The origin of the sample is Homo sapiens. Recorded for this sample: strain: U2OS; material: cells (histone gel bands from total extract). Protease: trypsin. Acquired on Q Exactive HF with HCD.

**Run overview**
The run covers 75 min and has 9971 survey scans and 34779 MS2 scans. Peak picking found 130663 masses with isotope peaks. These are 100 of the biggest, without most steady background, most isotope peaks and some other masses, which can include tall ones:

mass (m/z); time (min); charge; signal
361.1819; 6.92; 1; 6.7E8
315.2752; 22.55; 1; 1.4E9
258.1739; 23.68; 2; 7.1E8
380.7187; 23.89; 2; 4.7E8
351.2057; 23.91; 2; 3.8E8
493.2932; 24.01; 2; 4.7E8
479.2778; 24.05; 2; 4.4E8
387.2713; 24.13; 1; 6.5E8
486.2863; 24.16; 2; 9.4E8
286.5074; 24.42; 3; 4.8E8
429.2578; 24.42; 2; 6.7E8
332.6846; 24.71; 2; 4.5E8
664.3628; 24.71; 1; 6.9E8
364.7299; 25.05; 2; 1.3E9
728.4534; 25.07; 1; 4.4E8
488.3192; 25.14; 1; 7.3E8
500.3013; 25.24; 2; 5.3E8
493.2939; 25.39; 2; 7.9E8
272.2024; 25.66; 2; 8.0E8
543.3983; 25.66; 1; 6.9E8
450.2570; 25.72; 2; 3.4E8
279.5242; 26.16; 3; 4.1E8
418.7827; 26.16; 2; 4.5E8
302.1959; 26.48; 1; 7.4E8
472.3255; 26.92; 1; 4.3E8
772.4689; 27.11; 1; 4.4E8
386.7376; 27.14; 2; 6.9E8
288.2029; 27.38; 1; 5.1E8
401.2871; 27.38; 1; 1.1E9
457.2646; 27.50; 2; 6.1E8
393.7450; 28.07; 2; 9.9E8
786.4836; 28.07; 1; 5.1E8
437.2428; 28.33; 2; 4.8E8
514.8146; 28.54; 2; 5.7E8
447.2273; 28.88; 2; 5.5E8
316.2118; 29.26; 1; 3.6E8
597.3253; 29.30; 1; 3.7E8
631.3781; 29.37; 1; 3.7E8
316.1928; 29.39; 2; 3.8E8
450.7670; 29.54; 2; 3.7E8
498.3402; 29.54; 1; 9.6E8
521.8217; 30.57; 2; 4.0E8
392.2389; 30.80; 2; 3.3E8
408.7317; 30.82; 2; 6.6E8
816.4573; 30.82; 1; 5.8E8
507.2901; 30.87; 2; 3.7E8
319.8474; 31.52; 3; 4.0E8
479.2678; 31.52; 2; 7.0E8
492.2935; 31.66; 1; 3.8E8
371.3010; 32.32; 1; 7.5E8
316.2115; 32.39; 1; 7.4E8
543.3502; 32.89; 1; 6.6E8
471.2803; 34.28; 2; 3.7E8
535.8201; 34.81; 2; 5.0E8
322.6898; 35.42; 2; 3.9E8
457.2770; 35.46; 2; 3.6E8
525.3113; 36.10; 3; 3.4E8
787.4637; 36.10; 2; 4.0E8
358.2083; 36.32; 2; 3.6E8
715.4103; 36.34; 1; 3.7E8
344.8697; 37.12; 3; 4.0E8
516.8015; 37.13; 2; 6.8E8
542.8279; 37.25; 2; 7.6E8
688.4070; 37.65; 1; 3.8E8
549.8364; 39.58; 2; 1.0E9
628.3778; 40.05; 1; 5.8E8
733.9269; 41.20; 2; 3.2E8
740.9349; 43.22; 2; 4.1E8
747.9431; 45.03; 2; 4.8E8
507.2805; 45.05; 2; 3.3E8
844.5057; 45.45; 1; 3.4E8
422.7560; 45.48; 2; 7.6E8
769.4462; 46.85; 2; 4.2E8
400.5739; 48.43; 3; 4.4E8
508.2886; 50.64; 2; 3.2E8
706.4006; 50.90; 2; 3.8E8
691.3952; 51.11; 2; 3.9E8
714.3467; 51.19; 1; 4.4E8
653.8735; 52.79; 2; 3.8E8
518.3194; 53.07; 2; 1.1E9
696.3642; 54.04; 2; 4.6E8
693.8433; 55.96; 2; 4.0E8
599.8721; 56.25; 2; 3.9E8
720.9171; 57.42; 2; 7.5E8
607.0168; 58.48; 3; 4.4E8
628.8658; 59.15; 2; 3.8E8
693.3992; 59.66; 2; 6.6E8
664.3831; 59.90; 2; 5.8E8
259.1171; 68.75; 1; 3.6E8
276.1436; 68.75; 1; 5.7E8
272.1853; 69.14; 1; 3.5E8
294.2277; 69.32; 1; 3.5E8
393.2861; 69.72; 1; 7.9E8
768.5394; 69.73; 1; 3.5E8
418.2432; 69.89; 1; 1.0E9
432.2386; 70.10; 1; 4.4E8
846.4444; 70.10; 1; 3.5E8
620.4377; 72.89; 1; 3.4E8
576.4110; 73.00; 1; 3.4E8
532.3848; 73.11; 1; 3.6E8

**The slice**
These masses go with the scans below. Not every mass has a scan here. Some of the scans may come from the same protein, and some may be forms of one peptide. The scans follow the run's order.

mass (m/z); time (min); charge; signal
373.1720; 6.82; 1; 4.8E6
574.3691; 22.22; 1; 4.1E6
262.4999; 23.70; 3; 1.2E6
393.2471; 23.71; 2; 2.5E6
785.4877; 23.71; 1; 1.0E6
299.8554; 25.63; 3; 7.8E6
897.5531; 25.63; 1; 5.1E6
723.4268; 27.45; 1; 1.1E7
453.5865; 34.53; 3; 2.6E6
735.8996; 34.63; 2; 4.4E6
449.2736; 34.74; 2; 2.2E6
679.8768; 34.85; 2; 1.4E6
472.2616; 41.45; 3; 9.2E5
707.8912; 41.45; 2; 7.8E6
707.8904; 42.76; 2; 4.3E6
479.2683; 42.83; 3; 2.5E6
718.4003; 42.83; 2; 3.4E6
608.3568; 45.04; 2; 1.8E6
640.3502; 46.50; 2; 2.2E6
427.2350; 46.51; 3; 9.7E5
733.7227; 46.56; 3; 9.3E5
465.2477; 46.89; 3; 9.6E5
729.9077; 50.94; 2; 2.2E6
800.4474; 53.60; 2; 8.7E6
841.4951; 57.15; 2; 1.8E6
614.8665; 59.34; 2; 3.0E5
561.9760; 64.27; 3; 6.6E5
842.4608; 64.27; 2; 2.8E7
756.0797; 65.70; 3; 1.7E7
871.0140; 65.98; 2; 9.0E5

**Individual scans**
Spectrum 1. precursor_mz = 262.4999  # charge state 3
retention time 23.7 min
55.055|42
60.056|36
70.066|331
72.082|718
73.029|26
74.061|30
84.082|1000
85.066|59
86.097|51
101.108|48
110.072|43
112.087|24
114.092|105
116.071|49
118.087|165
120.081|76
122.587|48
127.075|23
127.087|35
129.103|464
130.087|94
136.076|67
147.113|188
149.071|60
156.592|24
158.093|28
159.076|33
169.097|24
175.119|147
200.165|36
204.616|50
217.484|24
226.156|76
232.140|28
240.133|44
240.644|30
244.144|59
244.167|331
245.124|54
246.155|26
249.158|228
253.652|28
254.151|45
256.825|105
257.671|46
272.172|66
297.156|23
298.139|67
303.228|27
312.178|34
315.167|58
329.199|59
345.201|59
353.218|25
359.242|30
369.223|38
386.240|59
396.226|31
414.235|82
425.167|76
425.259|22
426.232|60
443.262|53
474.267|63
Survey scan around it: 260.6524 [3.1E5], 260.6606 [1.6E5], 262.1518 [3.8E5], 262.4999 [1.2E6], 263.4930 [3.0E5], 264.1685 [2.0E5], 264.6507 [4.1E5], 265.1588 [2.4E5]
Sequence: KGEKVPK, probability 98%
Protein: Non-histone chromosomal protein HMG-17 (HMGN2, P05204)
Marked peaks: immonium P (70.066), immonium V (72.082), y(1)++ (74.061), immonium K-NH3 (84.082), a(1) (101.108), y(2)++ (122.587), y(1)-H2O (129.103), y(1)-NH3 (130.087), y(1) (147.113), b(2)-NH3 (169.097), y(2)-H2O (226.156), y(2) (244.167), p-NH3+++ (256.825), b(3)-H2O (297.156), b(3)-NH3 (298.139), b(3) (315.167), y(6)++ (329.199), internal GEKV (414.235), b(4)-NH3 (426.232), b(4) (443.262)

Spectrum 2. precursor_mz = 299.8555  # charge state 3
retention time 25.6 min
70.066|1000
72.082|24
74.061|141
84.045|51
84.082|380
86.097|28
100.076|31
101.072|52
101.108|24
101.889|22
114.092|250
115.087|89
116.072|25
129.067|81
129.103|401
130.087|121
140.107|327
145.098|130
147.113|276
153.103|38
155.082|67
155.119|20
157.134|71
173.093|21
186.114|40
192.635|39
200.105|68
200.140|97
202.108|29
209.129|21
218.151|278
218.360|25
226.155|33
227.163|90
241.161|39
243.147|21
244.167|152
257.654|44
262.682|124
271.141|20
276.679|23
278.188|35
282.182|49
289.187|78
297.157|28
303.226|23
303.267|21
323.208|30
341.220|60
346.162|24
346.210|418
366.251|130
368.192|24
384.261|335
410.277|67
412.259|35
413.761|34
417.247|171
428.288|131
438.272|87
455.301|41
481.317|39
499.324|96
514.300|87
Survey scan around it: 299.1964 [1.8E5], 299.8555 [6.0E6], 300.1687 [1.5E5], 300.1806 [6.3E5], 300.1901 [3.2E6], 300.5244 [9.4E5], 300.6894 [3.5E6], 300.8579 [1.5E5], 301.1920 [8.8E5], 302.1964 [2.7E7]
Sequence: LKAPAAAGAK, probability 95%
Protein: Transcription factor SOX-11 (SOX11, P35716)
Marked peaks: immonium P (70.066), y(1)++ (74.061), immonium K-NH3 (84.082), immonium L/I (86.097), immonium K (101.108), y(1)-H2O (129.103), y(1)-NH3 (130.087), y(1) (147.113), internal AAG (200.105), y(2)-H2O (200.140), y(5)++ (209.129), y(2) (218.151), b(5)++ (241.161), internal AAAG (271.141), b(6)++ (276.679), y(4) (346.210), internal PAAAG (368.192), b(4) (410.277), y(5) (417.247), b(5) (481.317)

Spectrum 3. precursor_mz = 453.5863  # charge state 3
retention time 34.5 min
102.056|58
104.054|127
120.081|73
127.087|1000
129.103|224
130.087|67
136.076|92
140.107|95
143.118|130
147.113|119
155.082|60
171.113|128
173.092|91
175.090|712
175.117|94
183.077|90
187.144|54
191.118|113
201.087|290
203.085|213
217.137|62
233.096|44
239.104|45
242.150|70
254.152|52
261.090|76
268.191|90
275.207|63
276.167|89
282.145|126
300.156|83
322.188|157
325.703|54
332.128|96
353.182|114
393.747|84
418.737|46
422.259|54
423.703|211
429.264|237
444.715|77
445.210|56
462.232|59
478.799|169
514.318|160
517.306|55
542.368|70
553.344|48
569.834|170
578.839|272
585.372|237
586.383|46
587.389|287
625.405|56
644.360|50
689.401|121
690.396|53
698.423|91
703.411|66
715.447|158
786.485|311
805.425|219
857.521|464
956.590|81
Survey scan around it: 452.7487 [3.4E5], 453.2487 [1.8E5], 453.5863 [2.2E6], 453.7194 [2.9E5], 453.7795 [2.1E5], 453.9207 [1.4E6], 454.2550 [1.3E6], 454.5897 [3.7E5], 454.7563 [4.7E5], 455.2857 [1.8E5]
Sequence: AMEAVAAQGK[+56.0262]AKK, probability 80%; AMEAVAAQGKAK[+56.0262]K, probability 5%
Positional isomers that this scan does not fully resolve.
Protein: Phosphoglycerate mutase 1 (PGAM1, P18669)
Marked peaks (first sequence): immonium E (102.056), immonium M (104.054), y(1)-H2O (129.103), y(1)-NH3 (130.087), internal AV-CO (143.118), y(1) (147.113), internal AV (171.113), internal EA-CO (173.092), a(2) (175.090), internal EA-H2O (183.077), internal EA (201.087), b(2) (203.085), internal ME-CO (233.096), internal GK[+56.0262] (242.150), internal ME (261.090), y(2) (275.207), internal EAV-H2O (282.145), internal EAV (300.156), b(3) (332.128), y(7)++ (393.747), y(8)++ (429.264), y(9)++ (478.799), y(10)++ (514.318), y(11)-H2O++ (569.834), y(11)++ (578.839), y(5) (587.389), y(12)++ (644.360), y(6)-NH3 (698.423), y(6) (715.447), y(7) (786.485), y(8) (857.521), y(9) (956.590)

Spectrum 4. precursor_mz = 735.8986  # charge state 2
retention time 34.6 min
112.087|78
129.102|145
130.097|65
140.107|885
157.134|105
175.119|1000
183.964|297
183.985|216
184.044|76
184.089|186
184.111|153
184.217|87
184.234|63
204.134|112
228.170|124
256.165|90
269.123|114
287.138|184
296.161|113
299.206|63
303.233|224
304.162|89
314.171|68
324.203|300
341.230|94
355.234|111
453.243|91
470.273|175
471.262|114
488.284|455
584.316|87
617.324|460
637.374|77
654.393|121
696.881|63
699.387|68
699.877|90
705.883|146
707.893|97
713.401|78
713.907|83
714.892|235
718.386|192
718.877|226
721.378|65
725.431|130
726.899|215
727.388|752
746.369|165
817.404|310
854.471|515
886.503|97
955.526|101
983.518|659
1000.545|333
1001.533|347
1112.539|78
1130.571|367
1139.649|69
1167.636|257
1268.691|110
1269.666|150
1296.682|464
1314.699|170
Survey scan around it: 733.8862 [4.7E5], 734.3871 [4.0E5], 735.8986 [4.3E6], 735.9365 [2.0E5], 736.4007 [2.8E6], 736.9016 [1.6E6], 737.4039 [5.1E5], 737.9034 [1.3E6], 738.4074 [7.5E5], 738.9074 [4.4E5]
Sequence: QK[+56.0262]LIDAEEEK[+56.0262]R, probability 65%
Protein: Rab GTPase-activating protein 1 (RABGAP1, Q9Y3P9), if the peptide is right
Marked peaks: immonium R-NH3 (112.087), y(1) (175.119), b(2)-NH3 (296.161), internal EK[+56.0262] (314.171), y(2)-H2O (341.230), y(3)-H2O (470.273), y(3)-NH3 (471.262), y(3) (488.284), y(4) (617.324), b(5) (654.393), b(6) (725.431), p-H2O++ (726.899), p-NH3++ (727.388), y(5) (746.369), y(6) (817.404), b(7) (854.471), b(8) (983.518), b(9) (1112.539), b(10) (1296.682)

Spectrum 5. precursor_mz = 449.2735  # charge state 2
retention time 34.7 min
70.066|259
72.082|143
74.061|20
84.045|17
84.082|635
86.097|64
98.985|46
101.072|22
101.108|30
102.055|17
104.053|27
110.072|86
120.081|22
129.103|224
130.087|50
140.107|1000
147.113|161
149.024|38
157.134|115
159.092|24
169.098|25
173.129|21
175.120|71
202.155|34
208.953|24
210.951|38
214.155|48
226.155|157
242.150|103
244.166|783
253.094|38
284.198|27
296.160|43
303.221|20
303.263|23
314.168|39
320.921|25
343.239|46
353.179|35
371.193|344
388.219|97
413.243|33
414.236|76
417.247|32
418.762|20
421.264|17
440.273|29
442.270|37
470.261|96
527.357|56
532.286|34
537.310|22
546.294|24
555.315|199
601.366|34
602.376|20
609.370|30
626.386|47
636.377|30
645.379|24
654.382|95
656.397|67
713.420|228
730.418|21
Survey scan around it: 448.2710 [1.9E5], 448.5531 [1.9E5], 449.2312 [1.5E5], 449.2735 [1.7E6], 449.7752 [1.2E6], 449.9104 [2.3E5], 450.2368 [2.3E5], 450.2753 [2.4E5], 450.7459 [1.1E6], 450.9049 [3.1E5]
Against scan 1, this peptide measures about 112.05 Da heavier. Recurring here: that scan's y(1) and y(2). Shifted by that mass: scan 1's b(4) to 555.315.
Sequence: K[+56.0262]GEK[+56.0262]VPK, probability 50%; [+56.0262]-KGEK[+56.0262]VPK, probability 40%
Positional isomers that this scan does not fully resolve.
Protein: Non-histone chromosomal protein HMG-17 (HMGN2, P05204)
Marked peaks (first sequence): immonium P (70.066), immonium V (72.082), immonium E-H2O (84.045), immonium K-NH3 (84.082), immonium K (101.108), immonium E (102.055), y(1)-H2O (129.103), y(1)-NH3 (130.087), y(1) (147.113), a(1) (157.134), a(2) (214.155), y(2)-H2O (226.155), b(2) (242.150), y(2) (244.166), internal K[+56.0262]V (284.198), b(3)-H2O (353.179), b(3) (371.193), internal EK[+56.0262]V (413.243), p-H2O++ (440.273), internal GEK[+56.0262]V (470.261), y(4) (527.357), b(4) (555.315), a(5) (626.386), b(5)-H2O (636.377), b(5) (654.382), y(5) (656.397), y(6) (713.420)

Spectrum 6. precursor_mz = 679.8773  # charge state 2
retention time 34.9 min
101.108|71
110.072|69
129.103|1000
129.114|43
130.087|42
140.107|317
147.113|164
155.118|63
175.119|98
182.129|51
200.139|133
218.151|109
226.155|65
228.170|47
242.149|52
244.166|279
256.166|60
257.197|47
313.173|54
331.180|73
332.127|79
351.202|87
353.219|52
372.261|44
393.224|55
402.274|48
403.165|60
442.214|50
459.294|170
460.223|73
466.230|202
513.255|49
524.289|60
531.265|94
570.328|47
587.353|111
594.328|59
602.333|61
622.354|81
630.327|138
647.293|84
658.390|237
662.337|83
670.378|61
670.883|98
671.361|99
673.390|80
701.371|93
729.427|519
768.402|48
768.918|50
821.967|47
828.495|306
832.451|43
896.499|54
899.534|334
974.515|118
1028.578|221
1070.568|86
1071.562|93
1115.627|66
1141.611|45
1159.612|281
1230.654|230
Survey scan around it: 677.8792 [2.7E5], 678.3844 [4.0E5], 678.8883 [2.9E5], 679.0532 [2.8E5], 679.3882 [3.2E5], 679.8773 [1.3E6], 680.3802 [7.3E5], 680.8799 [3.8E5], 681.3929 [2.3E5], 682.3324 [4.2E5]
Sequence: KAMEAVAAQGK[+56.0262]AK, probability 90%
Protein: Phosphoglycerate mutase 1 (PGAM1, P18669) (or a close relative)
Marked peaks: a(1) (101.108), y(1)-H2O (129.103), y(1)-NH3 (130.087), y(1) (147.113), b(2)-H2O (182.129), b(2) (200.139), y(2) (218.151), internal K[+56.0262]A-CO (228.170), internal GK[+56.0262] (242.149), internal K[+56.0262]A (256.166), b(3)-H2O (313.173), b(3) (331.180), internal AME (332.127), y(3) (402.274), internal AMEA (403.165), b(4)-H2O (442.214), y(4) (459.294), b(4) (460.223), b(5)-H2O (513.255), b(5) (531.265), y(5)-NH3 (570.328), y(5) (587.353), a(6) (602.333), b(6) (630.327), y(6) (658.390), p-NH3++ (671.361), b(7) (701.371), y(7) (729.427), y(8) (828.495), y(9) (899.534), y(10) (1028.578), b(11) (1141.611), y(11) (1159.612), y(12) (1230.654)

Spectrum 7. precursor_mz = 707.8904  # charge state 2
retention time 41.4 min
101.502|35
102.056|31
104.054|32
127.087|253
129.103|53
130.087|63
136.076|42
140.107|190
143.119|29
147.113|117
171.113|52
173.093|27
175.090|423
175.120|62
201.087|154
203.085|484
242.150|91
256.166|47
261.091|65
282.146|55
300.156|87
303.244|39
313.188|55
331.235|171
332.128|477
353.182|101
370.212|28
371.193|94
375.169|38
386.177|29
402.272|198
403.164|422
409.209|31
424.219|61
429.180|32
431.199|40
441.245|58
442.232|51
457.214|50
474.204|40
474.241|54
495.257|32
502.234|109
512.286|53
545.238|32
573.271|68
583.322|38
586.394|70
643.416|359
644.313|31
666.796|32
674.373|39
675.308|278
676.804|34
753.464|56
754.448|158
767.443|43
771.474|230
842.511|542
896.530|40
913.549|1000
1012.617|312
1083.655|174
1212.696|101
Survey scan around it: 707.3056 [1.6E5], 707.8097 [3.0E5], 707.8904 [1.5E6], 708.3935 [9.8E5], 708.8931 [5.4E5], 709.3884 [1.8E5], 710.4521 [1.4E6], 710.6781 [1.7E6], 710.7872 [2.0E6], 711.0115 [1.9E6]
Sequence: AMEAVAAQGK[+56.0262]AK[+56.0262]K, probability 90%
Protein: Phosphoglycerate mutase 1 (PGAM1, P18669)
Marked peaks: immonium E (102.056), immonium M (104.054), y(1)-H2O (129.103), y(1)-NH3 (130.087), internal AV-CO (143.119), y(1) (147.113), internal AV (171.113), internal EA-CO (173.093), a(2) (175.090), internal EA (201.087), b(2) (203.085), internal GK[+56.0262] (242.150), internal K[+56.0262]A (256.166), internal ME (261.091), internal EAV-H2O (282.146), internal EAV (300.156), internal GK[+56.0262]A (313.188), y(2) (331.235), b(3) (332.128), internal QGK[+56.0262] (370.212), internal EAVA (371.193), a(4) (375.169), y(3) (402.272), b(4) (403.164), internal MEAV (431.199), internal AQGK[+56.0262] (441.245), a(5) (474.241), b(5) (502.234), b(6) (573.271), y(4) (586.394), y(5) (643.416), b(7) (644.313), y(6)-NH3 (754.448), y(6) (771.474), y(7) (842.511), y(8)-NH3 (896.530), y(8) (913.549), y(9) (1012.617), y(10) (1083.655), y(11) (1212.696)

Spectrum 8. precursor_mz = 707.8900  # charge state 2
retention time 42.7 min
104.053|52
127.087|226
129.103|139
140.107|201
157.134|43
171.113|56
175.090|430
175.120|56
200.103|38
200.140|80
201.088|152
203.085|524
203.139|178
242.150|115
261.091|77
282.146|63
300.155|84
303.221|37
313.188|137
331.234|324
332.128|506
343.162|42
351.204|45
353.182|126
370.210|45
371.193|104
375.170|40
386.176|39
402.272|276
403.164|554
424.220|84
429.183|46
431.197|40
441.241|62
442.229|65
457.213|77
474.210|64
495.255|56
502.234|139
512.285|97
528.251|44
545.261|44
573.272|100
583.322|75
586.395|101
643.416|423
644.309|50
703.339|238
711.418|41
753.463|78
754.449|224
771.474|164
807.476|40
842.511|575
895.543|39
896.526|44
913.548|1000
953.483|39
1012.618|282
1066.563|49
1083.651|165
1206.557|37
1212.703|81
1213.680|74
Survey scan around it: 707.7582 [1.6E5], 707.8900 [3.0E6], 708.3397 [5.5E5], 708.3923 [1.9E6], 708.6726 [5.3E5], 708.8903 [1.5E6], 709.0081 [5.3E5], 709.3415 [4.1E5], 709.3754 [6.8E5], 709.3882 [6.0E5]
Same precursor as scan 7. The peaks in common include that scan's y(4), y(5), y(6), y(7), y(8), y(9), y(10) and y(11).
Sequence: AMEAVAAQGK[+56.0262]AK[+56.0262]K, probability 80%; AMEAVAAQGK[+56.0262]AKK[+56.0262], probability 5%
Positional isomers that this scan does not fully resolve.
Protein: Phosphoglycerate mutase 1 (PGAM1, P18669)
Marked peaks (first sequence): immonium M (104.053), y(1)-H2O (129.103), internal AV (171.113), a(2) (175.090), internal AQ (200.103), internal EA (201.088), b(2) (203.085), internal GK[+56.0262] (242.150), internal ME (261.091), internal EAV-H2O (282.146), internal EAV (300.155), internal GK[+56.0262]A (313.188), y(2) (331.234), b(3) (332.128), internal QGK[+56.0262] (370.210), internal EAVA (371.193), a(4) (375.170), y(3) (402.272), b(4) (403.164), internal MEAV (431.197), b(5) (502.234), b(6) (573.272), y(4) (586.395), y(5) (643.416), b(7) (644.309), y(6)-NH3 (754.449), y(6) (771.474), y(7) (842.511), y(8)-NH3 (896.526), y(8) (913.548), y(9) (1012.618), y(10) (1083.651), y(11) (1212.703)

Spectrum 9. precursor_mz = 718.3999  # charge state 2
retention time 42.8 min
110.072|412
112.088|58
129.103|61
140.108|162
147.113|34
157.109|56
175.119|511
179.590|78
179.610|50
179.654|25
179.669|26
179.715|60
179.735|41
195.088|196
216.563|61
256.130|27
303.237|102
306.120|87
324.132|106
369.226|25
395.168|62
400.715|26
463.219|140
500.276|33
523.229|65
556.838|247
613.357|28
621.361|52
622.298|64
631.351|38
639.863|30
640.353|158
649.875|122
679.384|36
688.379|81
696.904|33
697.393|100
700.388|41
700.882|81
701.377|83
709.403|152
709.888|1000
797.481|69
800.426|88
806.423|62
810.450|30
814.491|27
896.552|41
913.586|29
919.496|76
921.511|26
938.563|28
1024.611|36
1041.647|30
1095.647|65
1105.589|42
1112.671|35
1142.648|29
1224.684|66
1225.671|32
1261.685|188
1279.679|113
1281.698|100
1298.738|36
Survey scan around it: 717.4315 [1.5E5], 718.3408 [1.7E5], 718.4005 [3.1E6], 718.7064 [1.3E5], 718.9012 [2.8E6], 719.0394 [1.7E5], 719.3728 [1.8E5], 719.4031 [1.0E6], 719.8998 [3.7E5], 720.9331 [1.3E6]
Sequence: HGEAQVK[+56.0262]IWRR, probability 90%
Protein: Phosphoglycerate mutase 1 (PGAM1, P18669) (or a close relative)
Marked peaks: immonium H (110.072), immonium R-NH3 (112.088), y(1)-H2O (157.109), y(1) (175.119), b(2) (195.088), b(3)-H2O (306.120), b(3) (324.132), b(4) (395.168), y(3)-NH3 (500.276), b(5) (523.229), y(8)++ (556.838), y(4)-NH3 (613.357), y(9)++ (621.361), b(6) (622.298), b(10)++ (631.351), y(10)++ (649.875), p-H2O++ (709.403), p-NH3++ (709.888), y(5)-NH3 (797.481), b(7) (806.423), y(6)-NH3 (896.552), y(6) (913.586), b(8) (919.496), y(7)-NH3 (1024.611), y(7) (1041.647), y(8)-NH3 (1095.647), b(9) (1105.589), y(8) (1112.671), y(9)-NH3 (1224.684), b(10) (1261.685), y(10)-NH3 (1281.698), y(10) (1298.738)

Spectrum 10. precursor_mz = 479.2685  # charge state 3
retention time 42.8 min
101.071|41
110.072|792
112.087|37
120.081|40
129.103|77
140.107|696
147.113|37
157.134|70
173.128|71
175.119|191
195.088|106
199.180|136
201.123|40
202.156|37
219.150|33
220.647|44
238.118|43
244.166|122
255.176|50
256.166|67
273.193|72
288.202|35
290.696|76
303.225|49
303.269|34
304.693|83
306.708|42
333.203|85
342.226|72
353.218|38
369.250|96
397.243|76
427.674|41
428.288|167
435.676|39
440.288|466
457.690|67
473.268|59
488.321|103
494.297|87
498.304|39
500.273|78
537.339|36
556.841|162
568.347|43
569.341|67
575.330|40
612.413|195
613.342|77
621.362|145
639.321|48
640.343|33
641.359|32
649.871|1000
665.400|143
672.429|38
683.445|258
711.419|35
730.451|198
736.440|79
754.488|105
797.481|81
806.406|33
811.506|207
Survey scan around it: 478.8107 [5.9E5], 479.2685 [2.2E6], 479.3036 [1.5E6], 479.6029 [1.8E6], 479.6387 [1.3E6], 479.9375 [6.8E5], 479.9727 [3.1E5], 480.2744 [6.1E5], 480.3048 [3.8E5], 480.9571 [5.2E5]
Same neutral mass as scan 9, at another charge and at about the same time. Recurring here: scan 9's b(2), y(1), y(8)++, y(9)++ and y(10)++.
Sequence: HGEAQVK[+56.0262]IWRR, probability 90%
Protein: Phosphoglycerate mutase 1 (PGAM1, P18669) (or a close relative)
Marked peaks: immonium Q (101.071), immonium H (110.072), immonium R-NH3 (112.087), y(1) (175.119), b(2) (195.088), p-H2O+++ (473.268), y(3)-NH3 (500.273), y(8)++ (556.841), y(9)++ (621.362), y(10)-NH3++ (641.359), y(10)++ (649.871), y(5)-NH3 (797.481)

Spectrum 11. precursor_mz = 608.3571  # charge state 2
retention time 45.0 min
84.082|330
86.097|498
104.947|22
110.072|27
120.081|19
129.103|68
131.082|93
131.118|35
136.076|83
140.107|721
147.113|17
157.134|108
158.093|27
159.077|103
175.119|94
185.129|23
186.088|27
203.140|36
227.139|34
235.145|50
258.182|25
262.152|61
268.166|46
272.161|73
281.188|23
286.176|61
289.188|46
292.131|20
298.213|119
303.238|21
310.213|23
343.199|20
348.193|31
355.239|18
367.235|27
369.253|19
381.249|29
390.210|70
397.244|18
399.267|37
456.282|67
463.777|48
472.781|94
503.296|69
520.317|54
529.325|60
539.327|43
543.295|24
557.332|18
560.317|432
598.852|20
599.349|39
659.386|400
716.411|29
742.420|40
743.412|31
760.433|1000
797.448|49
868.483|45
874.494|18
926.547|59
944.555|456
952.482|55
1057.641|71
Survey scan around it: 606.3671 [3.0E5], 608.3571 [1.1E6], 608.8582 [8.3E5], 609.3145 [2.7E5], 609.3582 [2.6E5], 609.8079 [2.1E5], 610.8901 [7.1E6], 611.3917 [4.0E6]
Sequence: SAIK[+56.0262]TVGLQSR, probability 90%
Protein: Very-long-chain 3-oxoacyl-CoA reductase (HSD17B12, Q53GQ0)
Marked peaks: immonium L/I (86.097), a(2) (131.082), internal AI-CO (157.134), y(1)-NH3 (158.093), b(2) (159.077), y(1) (175.119), internal AI (185.129), internal K[+56.0262]T-CO (258.182), y(2) (262.152), internal K[+56.0262]T-H2O (268.166), b(3) (272.161), internal K[+56.0262]T (286.176), internal IK[+56.0262] (298.213), internal AIK[+56.0262] (369.253), y(3) (390.210), b(4) (456.282), y(8)-H2O++ (463.777), y(8)++ (472.781), y(4) (503.296), y(9)-H2O++ (520.317), y(9)++ (529.325), y(5)-NH3 (543.295), b(5) (557.332), y(5) (560.317), p-H2O++ (599.349), y(6) (659.386), y(7)-H2O (742.420), y(7)-NH3 (743.412), y(7) (760.433), y(8)-H2O (926.547), y(8) (944.555), y(9) (1057.641)

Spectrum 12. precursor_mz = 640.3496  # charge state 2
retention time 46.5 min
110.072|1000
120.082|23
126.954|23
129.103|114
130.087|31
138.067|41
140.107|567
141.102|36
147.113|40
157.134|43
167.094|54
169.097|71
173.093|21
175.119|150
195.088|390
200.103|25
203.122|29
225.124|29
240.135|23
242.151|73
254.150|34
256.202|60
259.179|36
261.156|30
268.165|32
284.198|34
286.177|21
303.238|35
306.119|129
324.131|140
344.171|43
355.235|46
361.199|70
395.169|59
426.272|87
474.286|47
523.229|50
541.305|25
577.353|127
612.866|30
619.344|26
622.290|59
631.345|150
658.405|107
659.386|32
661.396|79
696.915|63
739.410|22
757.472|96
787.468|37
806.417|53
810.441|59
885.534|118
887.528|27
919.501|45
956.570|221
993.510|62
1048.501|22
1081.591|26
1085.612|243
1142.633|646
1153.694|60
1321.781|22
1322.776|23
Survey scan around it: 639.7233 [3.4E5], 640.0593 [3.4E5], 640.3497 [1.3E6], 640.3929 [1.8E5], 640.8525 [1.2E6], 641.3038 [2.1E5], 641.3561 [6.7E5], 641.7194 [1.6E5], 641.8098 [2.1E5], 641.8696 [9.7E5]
Against scan 9, the neutral mass is about 156.10 Da lighter. Shared peaks include that scan's b(2), b(3), b(4), b(5), b(6), b(7), b(8) and y(1). Moved by the same mass: that scan's y(6) to 757.472 (y(5) here), y(7) to 885.534 (y(6) here), y(8) to 956.570 (y(7) here), y(10) to 1142.633 (y(9) here).
Sequence: HGEAQVK[+56.0262]IWR, probability 90%
Protein: Phosphoglycerate mutase 1 (PGAM1, P18669) (or a close relative)
Marked peaks: immonium H (110.072), a(2) (167.094), y(1) (175.119), b(2) (195.088), internal AQ (200.103), internal VK[+56.0262]-CO (256.202), internal VK[+56.0262] (284.198), b(3)-H2O (306.119), b(3) (324.131), y(2)-NH3 (344.171), y(2) (361.199), b(4) (395.169), y(3) (474.286), b(5) (523.229), b(6) (622.290), p-H2O++ (631.345), y(4) (658.405), y(5) (757.472), b(7) (806.417), y(6) (885.534), b(8) (919.501), y(7) (956.570), y(8) (1085.612), y(9) (1142.633)

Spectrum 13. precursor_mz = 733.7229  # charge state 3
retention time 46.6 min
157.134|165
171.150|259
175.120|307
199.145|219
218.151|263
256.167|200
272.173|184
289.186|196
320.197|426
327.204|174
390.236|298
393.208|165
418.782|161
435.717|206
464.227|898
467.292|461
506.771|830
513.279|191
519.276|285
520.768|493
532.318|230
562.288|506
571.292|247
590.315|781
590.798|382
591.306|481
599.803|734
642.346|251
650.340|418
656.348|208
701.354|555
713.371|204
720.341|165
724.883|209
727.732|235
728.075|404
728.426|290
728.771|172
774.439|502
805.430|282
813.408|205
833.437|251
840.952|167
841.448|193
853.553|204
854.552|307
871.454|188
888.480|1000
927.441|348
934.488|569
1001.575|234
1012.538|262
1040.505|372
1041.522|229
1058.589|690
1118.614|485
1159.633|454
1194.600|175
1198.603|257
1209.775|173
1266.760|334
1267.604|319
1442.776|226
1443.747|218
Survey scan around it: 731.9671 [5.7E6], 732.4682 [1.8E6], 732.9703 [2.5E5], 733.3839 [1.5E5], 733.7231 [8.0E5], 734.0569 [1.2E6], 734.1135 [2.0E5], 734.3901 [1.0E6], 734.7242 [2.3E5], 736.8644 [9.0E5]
Sequence: LNERHYGGLTGLNK[+56.0262]AETAAK, probability 90%
Protein: Phosphoglycerate mutase 1 (PGAM1, P18669) (or a close relative)
Marked peaks: y(2) (218.151), internal K[+56.0262]A (256.167), y(3) (289.186), y(4) (390.236), b(7)++ (435.717), b(8)++ (464.227), b(4) (513.279), y(5) (519.276), b(9)++ (520.768), b(10)-H2O++ (562.288), b(10)++ (571.292), y(6) (590.315), b(11)-H2O++ (590.798), b(11)++ (599.803), b(5) (650.340), b(12)++ (656.348), b(13)++ (713.371), y(7) (774.439), b(14)++ (805.430), b(6) (813.408), b(15)++ (840.952), b(15)++ isotope (841.448), y(8)-NH3 (871.454), y(8) (888.480), b(8) (927.441), y(9) (1001.575), y(10) (1058.589), y(11) (1159.633), b(11) (1198.603)

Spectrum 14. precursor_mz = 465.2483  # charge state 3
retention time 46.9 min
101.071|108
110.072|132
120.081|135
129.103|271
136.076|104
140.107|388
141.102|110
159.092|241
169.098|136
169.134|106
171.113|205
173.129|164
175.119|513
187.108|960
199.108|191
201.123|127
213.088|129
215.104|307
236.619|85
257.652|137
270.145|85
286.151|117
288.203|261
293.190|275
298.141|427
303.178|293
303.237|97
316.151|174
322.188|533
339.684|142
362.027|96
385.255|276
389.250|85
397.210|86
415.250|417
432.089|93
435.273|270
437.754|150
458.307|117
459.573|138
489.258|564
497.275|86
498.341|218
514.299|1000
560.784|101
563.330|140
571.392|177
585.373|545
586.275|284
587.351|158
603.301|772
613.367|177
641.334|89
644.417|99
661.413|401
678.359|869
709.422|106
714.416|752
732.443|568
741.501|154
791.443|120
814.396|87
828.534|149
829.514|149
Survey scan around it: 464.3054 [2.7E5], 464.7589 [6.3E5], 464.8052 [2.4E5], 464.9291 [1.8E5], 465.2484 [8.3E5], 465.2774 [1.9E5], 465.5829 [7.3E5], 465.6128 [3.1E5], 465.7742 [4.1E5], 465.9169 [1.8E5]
Sequence: K[+56.0262]HIQDLNWQR, probability 90%
Protein: Pre-mRNA-splicing factor SPF27 (BCAS2, O75934)
Marked peaks: immonium Q (101.071), immonium H (110.072), immonium W (159.092), y(1) (175.119), y(3)-NH3++ (236.619), y(2)-NH3 (286.151), y(2) (303.178), b(2) (322.188), b(5)++ (339.684), b(3) (435.273), p-NH3+++ (459.573), y(3) (489.258), b(4) (563.330), y(4)-NH3 (586.275), y(4) (603.301), b(5) (678.359), b(6) (791.443)

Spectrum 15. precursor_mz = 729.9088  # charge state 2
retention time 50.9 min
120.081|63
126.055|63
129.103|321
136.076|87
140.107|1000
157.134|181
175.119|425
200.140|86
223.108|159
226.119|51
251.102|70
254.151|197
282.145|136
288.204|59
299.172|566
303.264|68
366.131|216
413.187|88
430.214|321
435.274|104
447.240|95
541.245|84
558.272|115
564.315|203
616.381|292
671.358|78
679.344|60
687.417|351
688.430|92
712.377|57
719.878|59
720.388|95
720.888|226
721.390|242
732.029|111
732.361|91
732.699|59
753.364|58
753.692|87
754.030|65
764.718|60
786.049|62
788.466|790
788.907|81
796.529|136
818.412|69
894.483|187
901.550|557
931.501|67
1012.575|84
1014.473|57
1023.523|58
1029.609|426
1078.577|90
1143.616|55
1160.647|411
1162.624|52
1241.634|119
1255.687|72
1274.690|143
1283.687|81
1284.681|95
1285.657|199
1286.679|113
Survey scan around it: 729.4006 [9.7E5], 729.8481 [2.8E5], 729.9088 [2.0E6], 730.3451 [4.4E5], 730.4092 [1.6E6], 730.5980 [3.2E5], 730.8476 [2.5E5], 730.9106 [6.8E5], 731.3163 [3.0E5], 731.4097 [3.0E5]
Sequence: K[+56.0262]NMQLTAGSK[+56.0262]LR, probability 80%; [+56.0262]-KNMQLTAGSK[+56.0262]LR, probability 10%
Positional isomers that this scan does not fully resolve.
Protein: Pre-mRNA-splicing factor SPF27 (BCAS2, O75934)
Marked peaks (first sequence): a(1) (157.134), y(1) (175.119), b(2)-NH3 (282.145), y(2) (288.204), b(2) (299.172), b(3)-NH3 (413.187), b(3) (430.214), b(4)-NH3 (541.245), b(4) (558.272), y(5) (616.381), b(5) (671.358), y(6) (687.417), y(7) (788.466), y(8) (901.550), y(9)-NH3 (1012.575), y(9) (1029.609), y(10)-NH3 (1143.616), y(10) (1160.647), y(11) (1274.690)

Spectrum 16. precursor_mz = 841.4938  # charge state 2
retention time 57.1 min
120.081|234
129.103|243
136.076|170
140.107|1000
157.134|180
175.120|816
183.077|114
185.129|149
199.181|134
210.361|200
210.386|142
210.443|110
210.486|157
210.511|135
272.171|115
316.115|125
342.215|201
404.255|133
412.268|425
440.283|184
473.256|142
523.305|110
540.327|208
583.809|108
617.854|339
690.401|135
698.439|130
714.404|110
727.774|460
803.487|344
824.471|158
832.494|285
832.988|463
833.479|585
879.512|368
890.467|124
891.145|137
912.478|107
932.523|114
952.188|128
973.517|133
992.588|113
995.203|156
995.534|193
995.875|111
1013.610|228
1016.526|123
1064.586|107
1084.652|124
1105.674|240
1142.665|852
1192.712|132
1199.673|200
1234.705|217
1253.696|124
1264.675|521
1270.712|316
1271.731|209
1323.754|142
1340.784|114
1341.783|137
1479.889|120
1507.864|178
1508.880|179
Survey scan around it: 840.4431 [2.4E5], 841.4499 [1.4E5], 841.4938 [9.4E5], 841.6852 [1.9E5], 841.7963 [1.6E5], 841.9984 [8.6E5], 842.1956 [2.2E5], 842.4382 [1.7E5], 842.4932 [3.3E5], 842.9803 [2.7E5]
Sequence: LAARQPIELLSMK[+56.0262]R, probability 90%
Protein: Pre-mRNA-splicing factor SPF27 (BCAS2, O75934)
Marked peaks: a(2) (157.134), y(1) (175.120), b(2) (185.129), y(2)-NH3 (342.215), b(4) (412.268), y(3)-NH3 (473.256), y(8)++ (523.305), b(5) (540.327), y(5) (690.401), y(6) (803.487), p-H2O++ (832.494), p-NH3++ (832.988), b(8) (879.512), y(7) (932.523), b(9) (992.588), b(10) (1105.674), y(9) (1142.665), b(11) (1192.712), y(10)-NH3 (1253.696), y(10) (1270.712), b(12) (1323.754), b(13) (1507.864), b(13) isotope (1508.880)

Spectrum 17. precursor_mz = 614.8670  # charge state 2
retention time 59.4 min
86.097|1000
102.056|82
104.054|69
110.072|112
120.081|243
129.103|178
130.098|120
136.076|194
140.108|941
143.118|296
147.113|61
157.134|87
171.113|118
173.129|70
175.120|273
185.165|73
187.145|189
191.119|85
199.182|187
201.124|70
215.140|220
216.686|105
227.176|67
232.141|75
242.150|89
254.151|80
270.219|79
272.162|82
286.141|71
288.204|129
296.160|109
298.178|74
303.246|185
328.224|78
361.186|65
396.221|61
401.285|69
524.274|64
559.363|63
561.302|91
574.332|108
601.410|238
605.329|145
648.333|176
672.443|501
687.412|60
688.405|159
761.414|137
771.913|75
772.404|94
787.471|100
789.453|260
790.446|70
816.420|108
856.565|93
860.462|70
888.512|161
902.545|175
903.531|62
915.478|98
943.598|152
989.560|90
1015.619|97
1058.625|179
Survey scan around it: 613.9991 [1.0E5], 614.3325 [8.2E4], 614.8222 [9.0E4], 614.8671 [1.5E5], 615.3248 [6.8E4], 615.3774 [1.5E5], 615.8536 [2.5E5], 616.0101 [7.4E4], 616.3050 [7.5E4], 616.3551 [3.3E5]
Sequence: GLDSK[+56.0262]ASLILR, probability 90%
Protein: Integrin alpha-6 (ITGA6, P23229)
Marked peaks: immonium L/I (86.097), a(2) (143.118), b(2) (171.113), y(1) (175.120), internal ASL-H2O (254.151), internal ASL (272.162), b(3) (286.141), y(2) (288.204), y(3) (401.285), y(5) (601.410), y(6) (672.443), y(7) (856.565), y(8) (943.598), y(9) (1058.625)

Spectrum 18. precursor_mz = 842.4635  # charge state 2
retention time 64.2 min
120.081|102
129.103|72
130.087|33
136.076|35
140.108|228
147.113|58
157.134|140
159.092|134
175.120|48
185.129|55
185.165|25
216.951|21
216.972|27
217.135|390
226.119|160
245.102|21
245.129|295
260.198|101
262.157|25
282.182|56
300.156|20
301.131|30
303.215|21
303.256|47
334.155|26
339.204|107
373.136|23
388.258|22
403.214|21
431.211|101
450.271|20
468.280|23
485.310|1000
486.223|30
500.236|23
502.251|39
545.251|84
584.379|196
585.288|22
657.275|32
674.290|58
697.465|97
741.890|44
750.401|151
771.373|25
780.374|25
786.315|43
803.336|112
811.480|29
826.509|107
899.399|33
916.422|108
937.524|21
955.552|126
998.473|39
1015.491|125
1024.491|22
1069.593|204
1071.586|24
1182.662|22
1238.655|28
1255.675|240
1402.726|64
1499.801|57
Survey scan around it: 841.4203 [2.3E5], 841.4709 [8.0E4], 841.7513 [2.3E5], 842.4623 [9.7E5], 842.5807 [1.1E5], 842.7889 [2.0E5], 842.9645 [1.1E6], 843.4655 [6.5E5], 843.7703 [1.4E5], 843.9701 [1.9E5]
Sequence: ALPFWNEEIVPQIK, probability 99%
Protein: Phosphoglycerate mutase 1 (PGAM1, P18669) (or a close relative)
Marked peaks: immonium F (120.081), y(1)-H2O (129.103), y(1)-NH3 (130.087), y(1) (147.113), a(2) (157.134), immonium W (159.092), b(2) (185.129), internal PF-CO (217.135), internal PQ (226.119), internal PF (245.129), y(2) (260.198), b(3) (282.182), internal WN (301.131), internal FW (334.155), internal PQI (339.204), internal NEE (373.136), y(3) (388.258), internal PFW (431.211), y(4)-NH3 (468.280), y(4) (485.310), internal NEEI (486.223), internal PFWN (545.251), y(5) (584.379), y(6) (697.465), y(12)-NH3++ (741.890), y(12)++ (750.401), internal PFWNEE (803.336), y(7) (826.509), y(8) (955.552), y(9) (1069.593), y(10)-NH3 (1238.655), y(10) (1255.675), y(11) (1402.726), y(12) (1499.801)

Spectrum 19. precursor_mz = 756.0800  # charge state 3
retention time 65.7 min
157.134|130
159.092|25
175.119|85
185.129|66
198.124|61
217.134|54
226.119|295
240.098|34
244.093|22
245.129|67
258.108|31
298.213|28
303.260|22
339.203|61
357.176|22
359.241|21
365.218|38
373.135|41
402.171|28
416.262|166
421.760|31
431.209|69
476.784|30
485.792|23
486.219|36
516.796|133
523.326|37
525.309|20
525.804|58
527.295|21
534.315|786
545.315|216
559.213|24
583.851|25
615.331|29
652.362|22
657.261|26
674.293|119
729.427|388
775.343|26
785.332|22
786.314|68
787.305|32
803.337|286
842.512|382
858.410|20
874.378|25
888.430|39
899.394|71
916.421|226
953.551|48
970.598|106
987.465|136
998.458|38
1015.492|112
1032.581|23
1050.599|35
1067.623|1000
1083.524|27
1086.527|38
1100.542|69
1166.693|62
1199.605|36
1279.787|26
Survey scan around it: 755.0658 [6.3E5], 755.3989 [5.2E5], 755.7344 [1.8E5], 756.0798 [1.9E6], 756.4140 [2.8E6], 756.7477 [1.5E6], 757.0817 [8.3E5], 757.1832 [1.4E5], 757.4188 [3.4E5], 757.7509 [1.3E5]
Against scan 18, this peptide measures about 582.31 Da heavier. Recurring here: that scan's b(2). Moved by the same mass: scan 18's y(1) to 729.427 (y(5) here), y(2) to 842.512 (y(6) here), y(4) to 1067.623 (y(8) here), y(5) to 1166.693 (y(9) here), y(6) to 1279.787 (y(10) here).
Sequence: ALPFWNEEIVPQIK[+56.0262]EGK[+56.0262]R, probability 90%
Protein: Phosphoglycerate mutase 1 (PGAM1, P18669) (or a close relative)
Marked peaks: a(2) (157.134), immonium W (159.092), y(1) (175.119), b(2) (185.129), internal PQ-CO (198.124), internal PF-CO (217.134), internal PQ (226.119), internal NE (244.093), internal PF (245.129), internal IK[+56.0262] (298.213), internal PQI (339.203), y(2) (359.241), y(5)++ (365.218), internal NEE (373.135), y(3) (416.262), y(6)++ (421.760), internal PFW (431.209), y(7)-H2O++ (476.784), y(7)++ (485.792), internal NEEI (486.219), internal PQIK[+56.0262] (523.326), y(8)-H2O++ (525.309), y(8)-NH3++ (525.804), y(4)-H2O (527.295), y(8)++ (534.315), internal WNEE (559.213), y(9)++ (583.851), b(5) (615.331), internal PFWNE (674.293), y(5) (729.427), internal PFWNEE (803.337), y(6) (842.512), b(7) (858.410), y(7)-NH3 (953.551), b(8) (987.465), y(8)-NH3 (1050.599), y(8) (1067.623), b(9)-NH3 (1083.524), b(9) (1100.542), y(9) (1166.693), b(10) (1199.605), y(10) (1279.787)

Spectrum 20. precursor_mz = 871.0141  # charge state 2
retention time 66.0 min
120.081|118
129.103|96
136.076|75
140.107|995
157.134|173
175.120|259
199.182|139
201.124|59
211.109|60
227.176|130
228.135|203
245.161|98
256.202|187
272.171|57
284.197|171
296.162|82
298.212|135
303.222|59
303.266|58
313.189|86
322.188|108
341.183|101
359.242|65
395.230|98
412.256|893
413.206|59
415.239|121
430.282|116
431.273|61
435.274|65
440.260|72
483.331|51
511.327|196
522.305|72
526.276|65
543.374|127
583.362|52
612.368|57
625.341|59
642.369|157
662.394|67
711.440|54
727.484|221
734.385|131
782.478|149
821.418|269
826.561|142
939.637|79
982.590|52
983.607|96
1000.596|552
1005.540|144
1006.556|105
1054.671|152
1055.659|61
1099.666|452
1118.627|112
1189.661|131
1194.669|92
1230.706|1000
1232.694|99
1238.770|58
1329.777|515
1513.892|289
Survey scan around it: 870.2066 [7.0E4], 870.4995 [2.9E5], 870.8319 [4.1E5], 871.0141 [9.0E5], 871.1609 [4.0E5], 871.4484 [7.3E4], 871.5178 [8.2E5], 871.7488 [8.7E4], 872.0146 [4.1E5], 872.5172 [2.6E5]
Sequence: VQK[+56.0262]VMVQPINLIFR, probability 90%
Protein: Small nuclear ribonucleoprotein E (SNRPE, P62304)
Marked peaks: immonium F (120.081), y(1) (175.120), internal LI-CO (199.182), b(2)-NH3 (211.109), internal LI (227.176), b(2) (228.135), internal K[+56.0262]V-CO (256.202), internal K[+56.0262]V (284.197), internal QK[+56.0262] (313.189), y(2) (322.188), b(3)-NH3 (395.230), b(3) (412.256), internal K[+56.0262]VM (415.239), y(3) (435.274), a(4) (483.331), b(4) (511.327), b(5)-NH3 (625.341), b(5) (642.369), y(5) (662.394), y(8) (1000.596), y(9) (1099.666), y(10) (1230.706), y(11) (1329.777), y(12) (1513.892)

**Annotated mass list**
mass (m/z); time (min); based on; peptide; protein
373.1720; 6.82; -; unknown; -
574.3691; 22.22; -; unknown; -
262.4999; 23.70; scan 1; KGEKVPK; HMGN2
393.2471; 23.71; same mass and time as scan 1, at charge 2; KGEKVPK; HMGN2
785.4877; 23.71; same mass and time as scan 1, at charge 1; KGEKVPK; HMGN2
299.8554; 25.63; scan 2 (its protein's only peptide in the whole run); LKAPAAAGAK; SOX11 (rests on one peptide)
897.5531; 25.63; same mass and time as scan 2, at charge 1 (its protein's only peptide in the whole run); LKAPAAAGAK; SOX11 (rests on one peptide)
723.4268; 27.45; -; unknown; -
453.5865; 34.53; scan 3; AMEAVAAQGK[+56.0262]AKK (site uncertain); PGAM1
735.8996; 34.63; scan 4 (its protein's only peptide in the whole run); QK[+56.0262]LIDAEEEK[+56.0262]R (uncertain); RABGAP1, if the peptide is right (rests on one peptide)
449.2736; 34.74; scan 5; K[+56.0262]GEK[+56.0262]VPK (site uncertain); HMGN2
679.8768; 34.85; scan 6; KAMEAVAAQGK[+56.0262]AK; PGAM1 (or a close relative)
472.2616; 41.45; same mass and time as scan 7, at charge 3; AMEAVAAQGK[+56.0262]AK[+56.0262]K; PGAM1
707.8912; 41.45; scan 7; AMEAVAAQGK[+56.0262]AK[+56.0262]K; PGAM1
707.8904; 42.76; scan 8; AMEAVAAQGK[+56.0262]AK[+56.0262]K (site uncertain); PGAM1
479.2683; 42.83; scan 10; HGEAQVK[+56.0262]IWRR; PGAM1 (or a close relative)
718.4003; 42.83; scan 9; HGEAQVK[+56.0262]IWRR; PGAM1 (or a close relative)
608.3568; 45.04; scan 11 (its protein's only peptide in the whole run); SAIK[+56.0262]TVGLQSR; HSD17B12 (rests on one peptide)
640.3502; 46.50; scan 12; HGEAQVK[+56.0262]IWR; PGAM1 (or a close relative)
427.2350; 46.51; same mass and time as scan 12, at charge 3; HGEAQVK[+56.0262]IWR; PGAM1 (or a close relative)
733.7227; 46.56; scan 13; LNERHYGGLTGLNK[+56.0262]AETAAK; PGAM1 (or a close relative)
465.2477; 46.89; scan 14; K[+56.0262]HIQDLNWQR; BCAS2
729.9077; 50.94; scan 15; K[+56.0262]NMQLTAGSK[+56.0262]LR (site uncertain); BCAS2
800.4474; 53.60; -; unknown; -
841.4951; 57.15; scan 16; LAARQPIELLSMK[+56.0262]R; BCAS2
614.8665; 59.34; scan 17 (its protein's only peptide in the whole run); GLDSK[+56.0262]ASLILR; ITGA6 (rests on one peptide)
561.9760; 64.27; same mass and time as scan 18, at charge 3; ALPFWNEEIVPQIK; PGAM1 (or a close relative)
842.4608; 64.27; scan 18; ALPFWNEEIVPQIK; PGAM1 (or a close relative)
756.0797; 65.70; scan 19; ALPFWNEEIVPQIK[+56.0262]EGK[+56.0262]R; PGAM1 (or a close relative)
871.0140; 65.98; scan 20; VQK[+56.0262]VMVQPINLIFR; SNRPE

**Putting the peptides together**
- Scans 3, 6, 7, 8, 9, 10, 12, 13, 18 and 19: 7 peptides of Phosphoglycerate mutase 1 (PGAM1, P18669). These scans cover residues 87-117, 163-180 and 241-254 of its 254 residues. 6 of the peptides could also come from a close relative.
- Scans 14, 15 and 16: 3 peptides of Pre-mRNA-splicing factor SPF27 (BCAS2, O75934). These scans cover residues 73-86 and 158-179 of its 225 residues.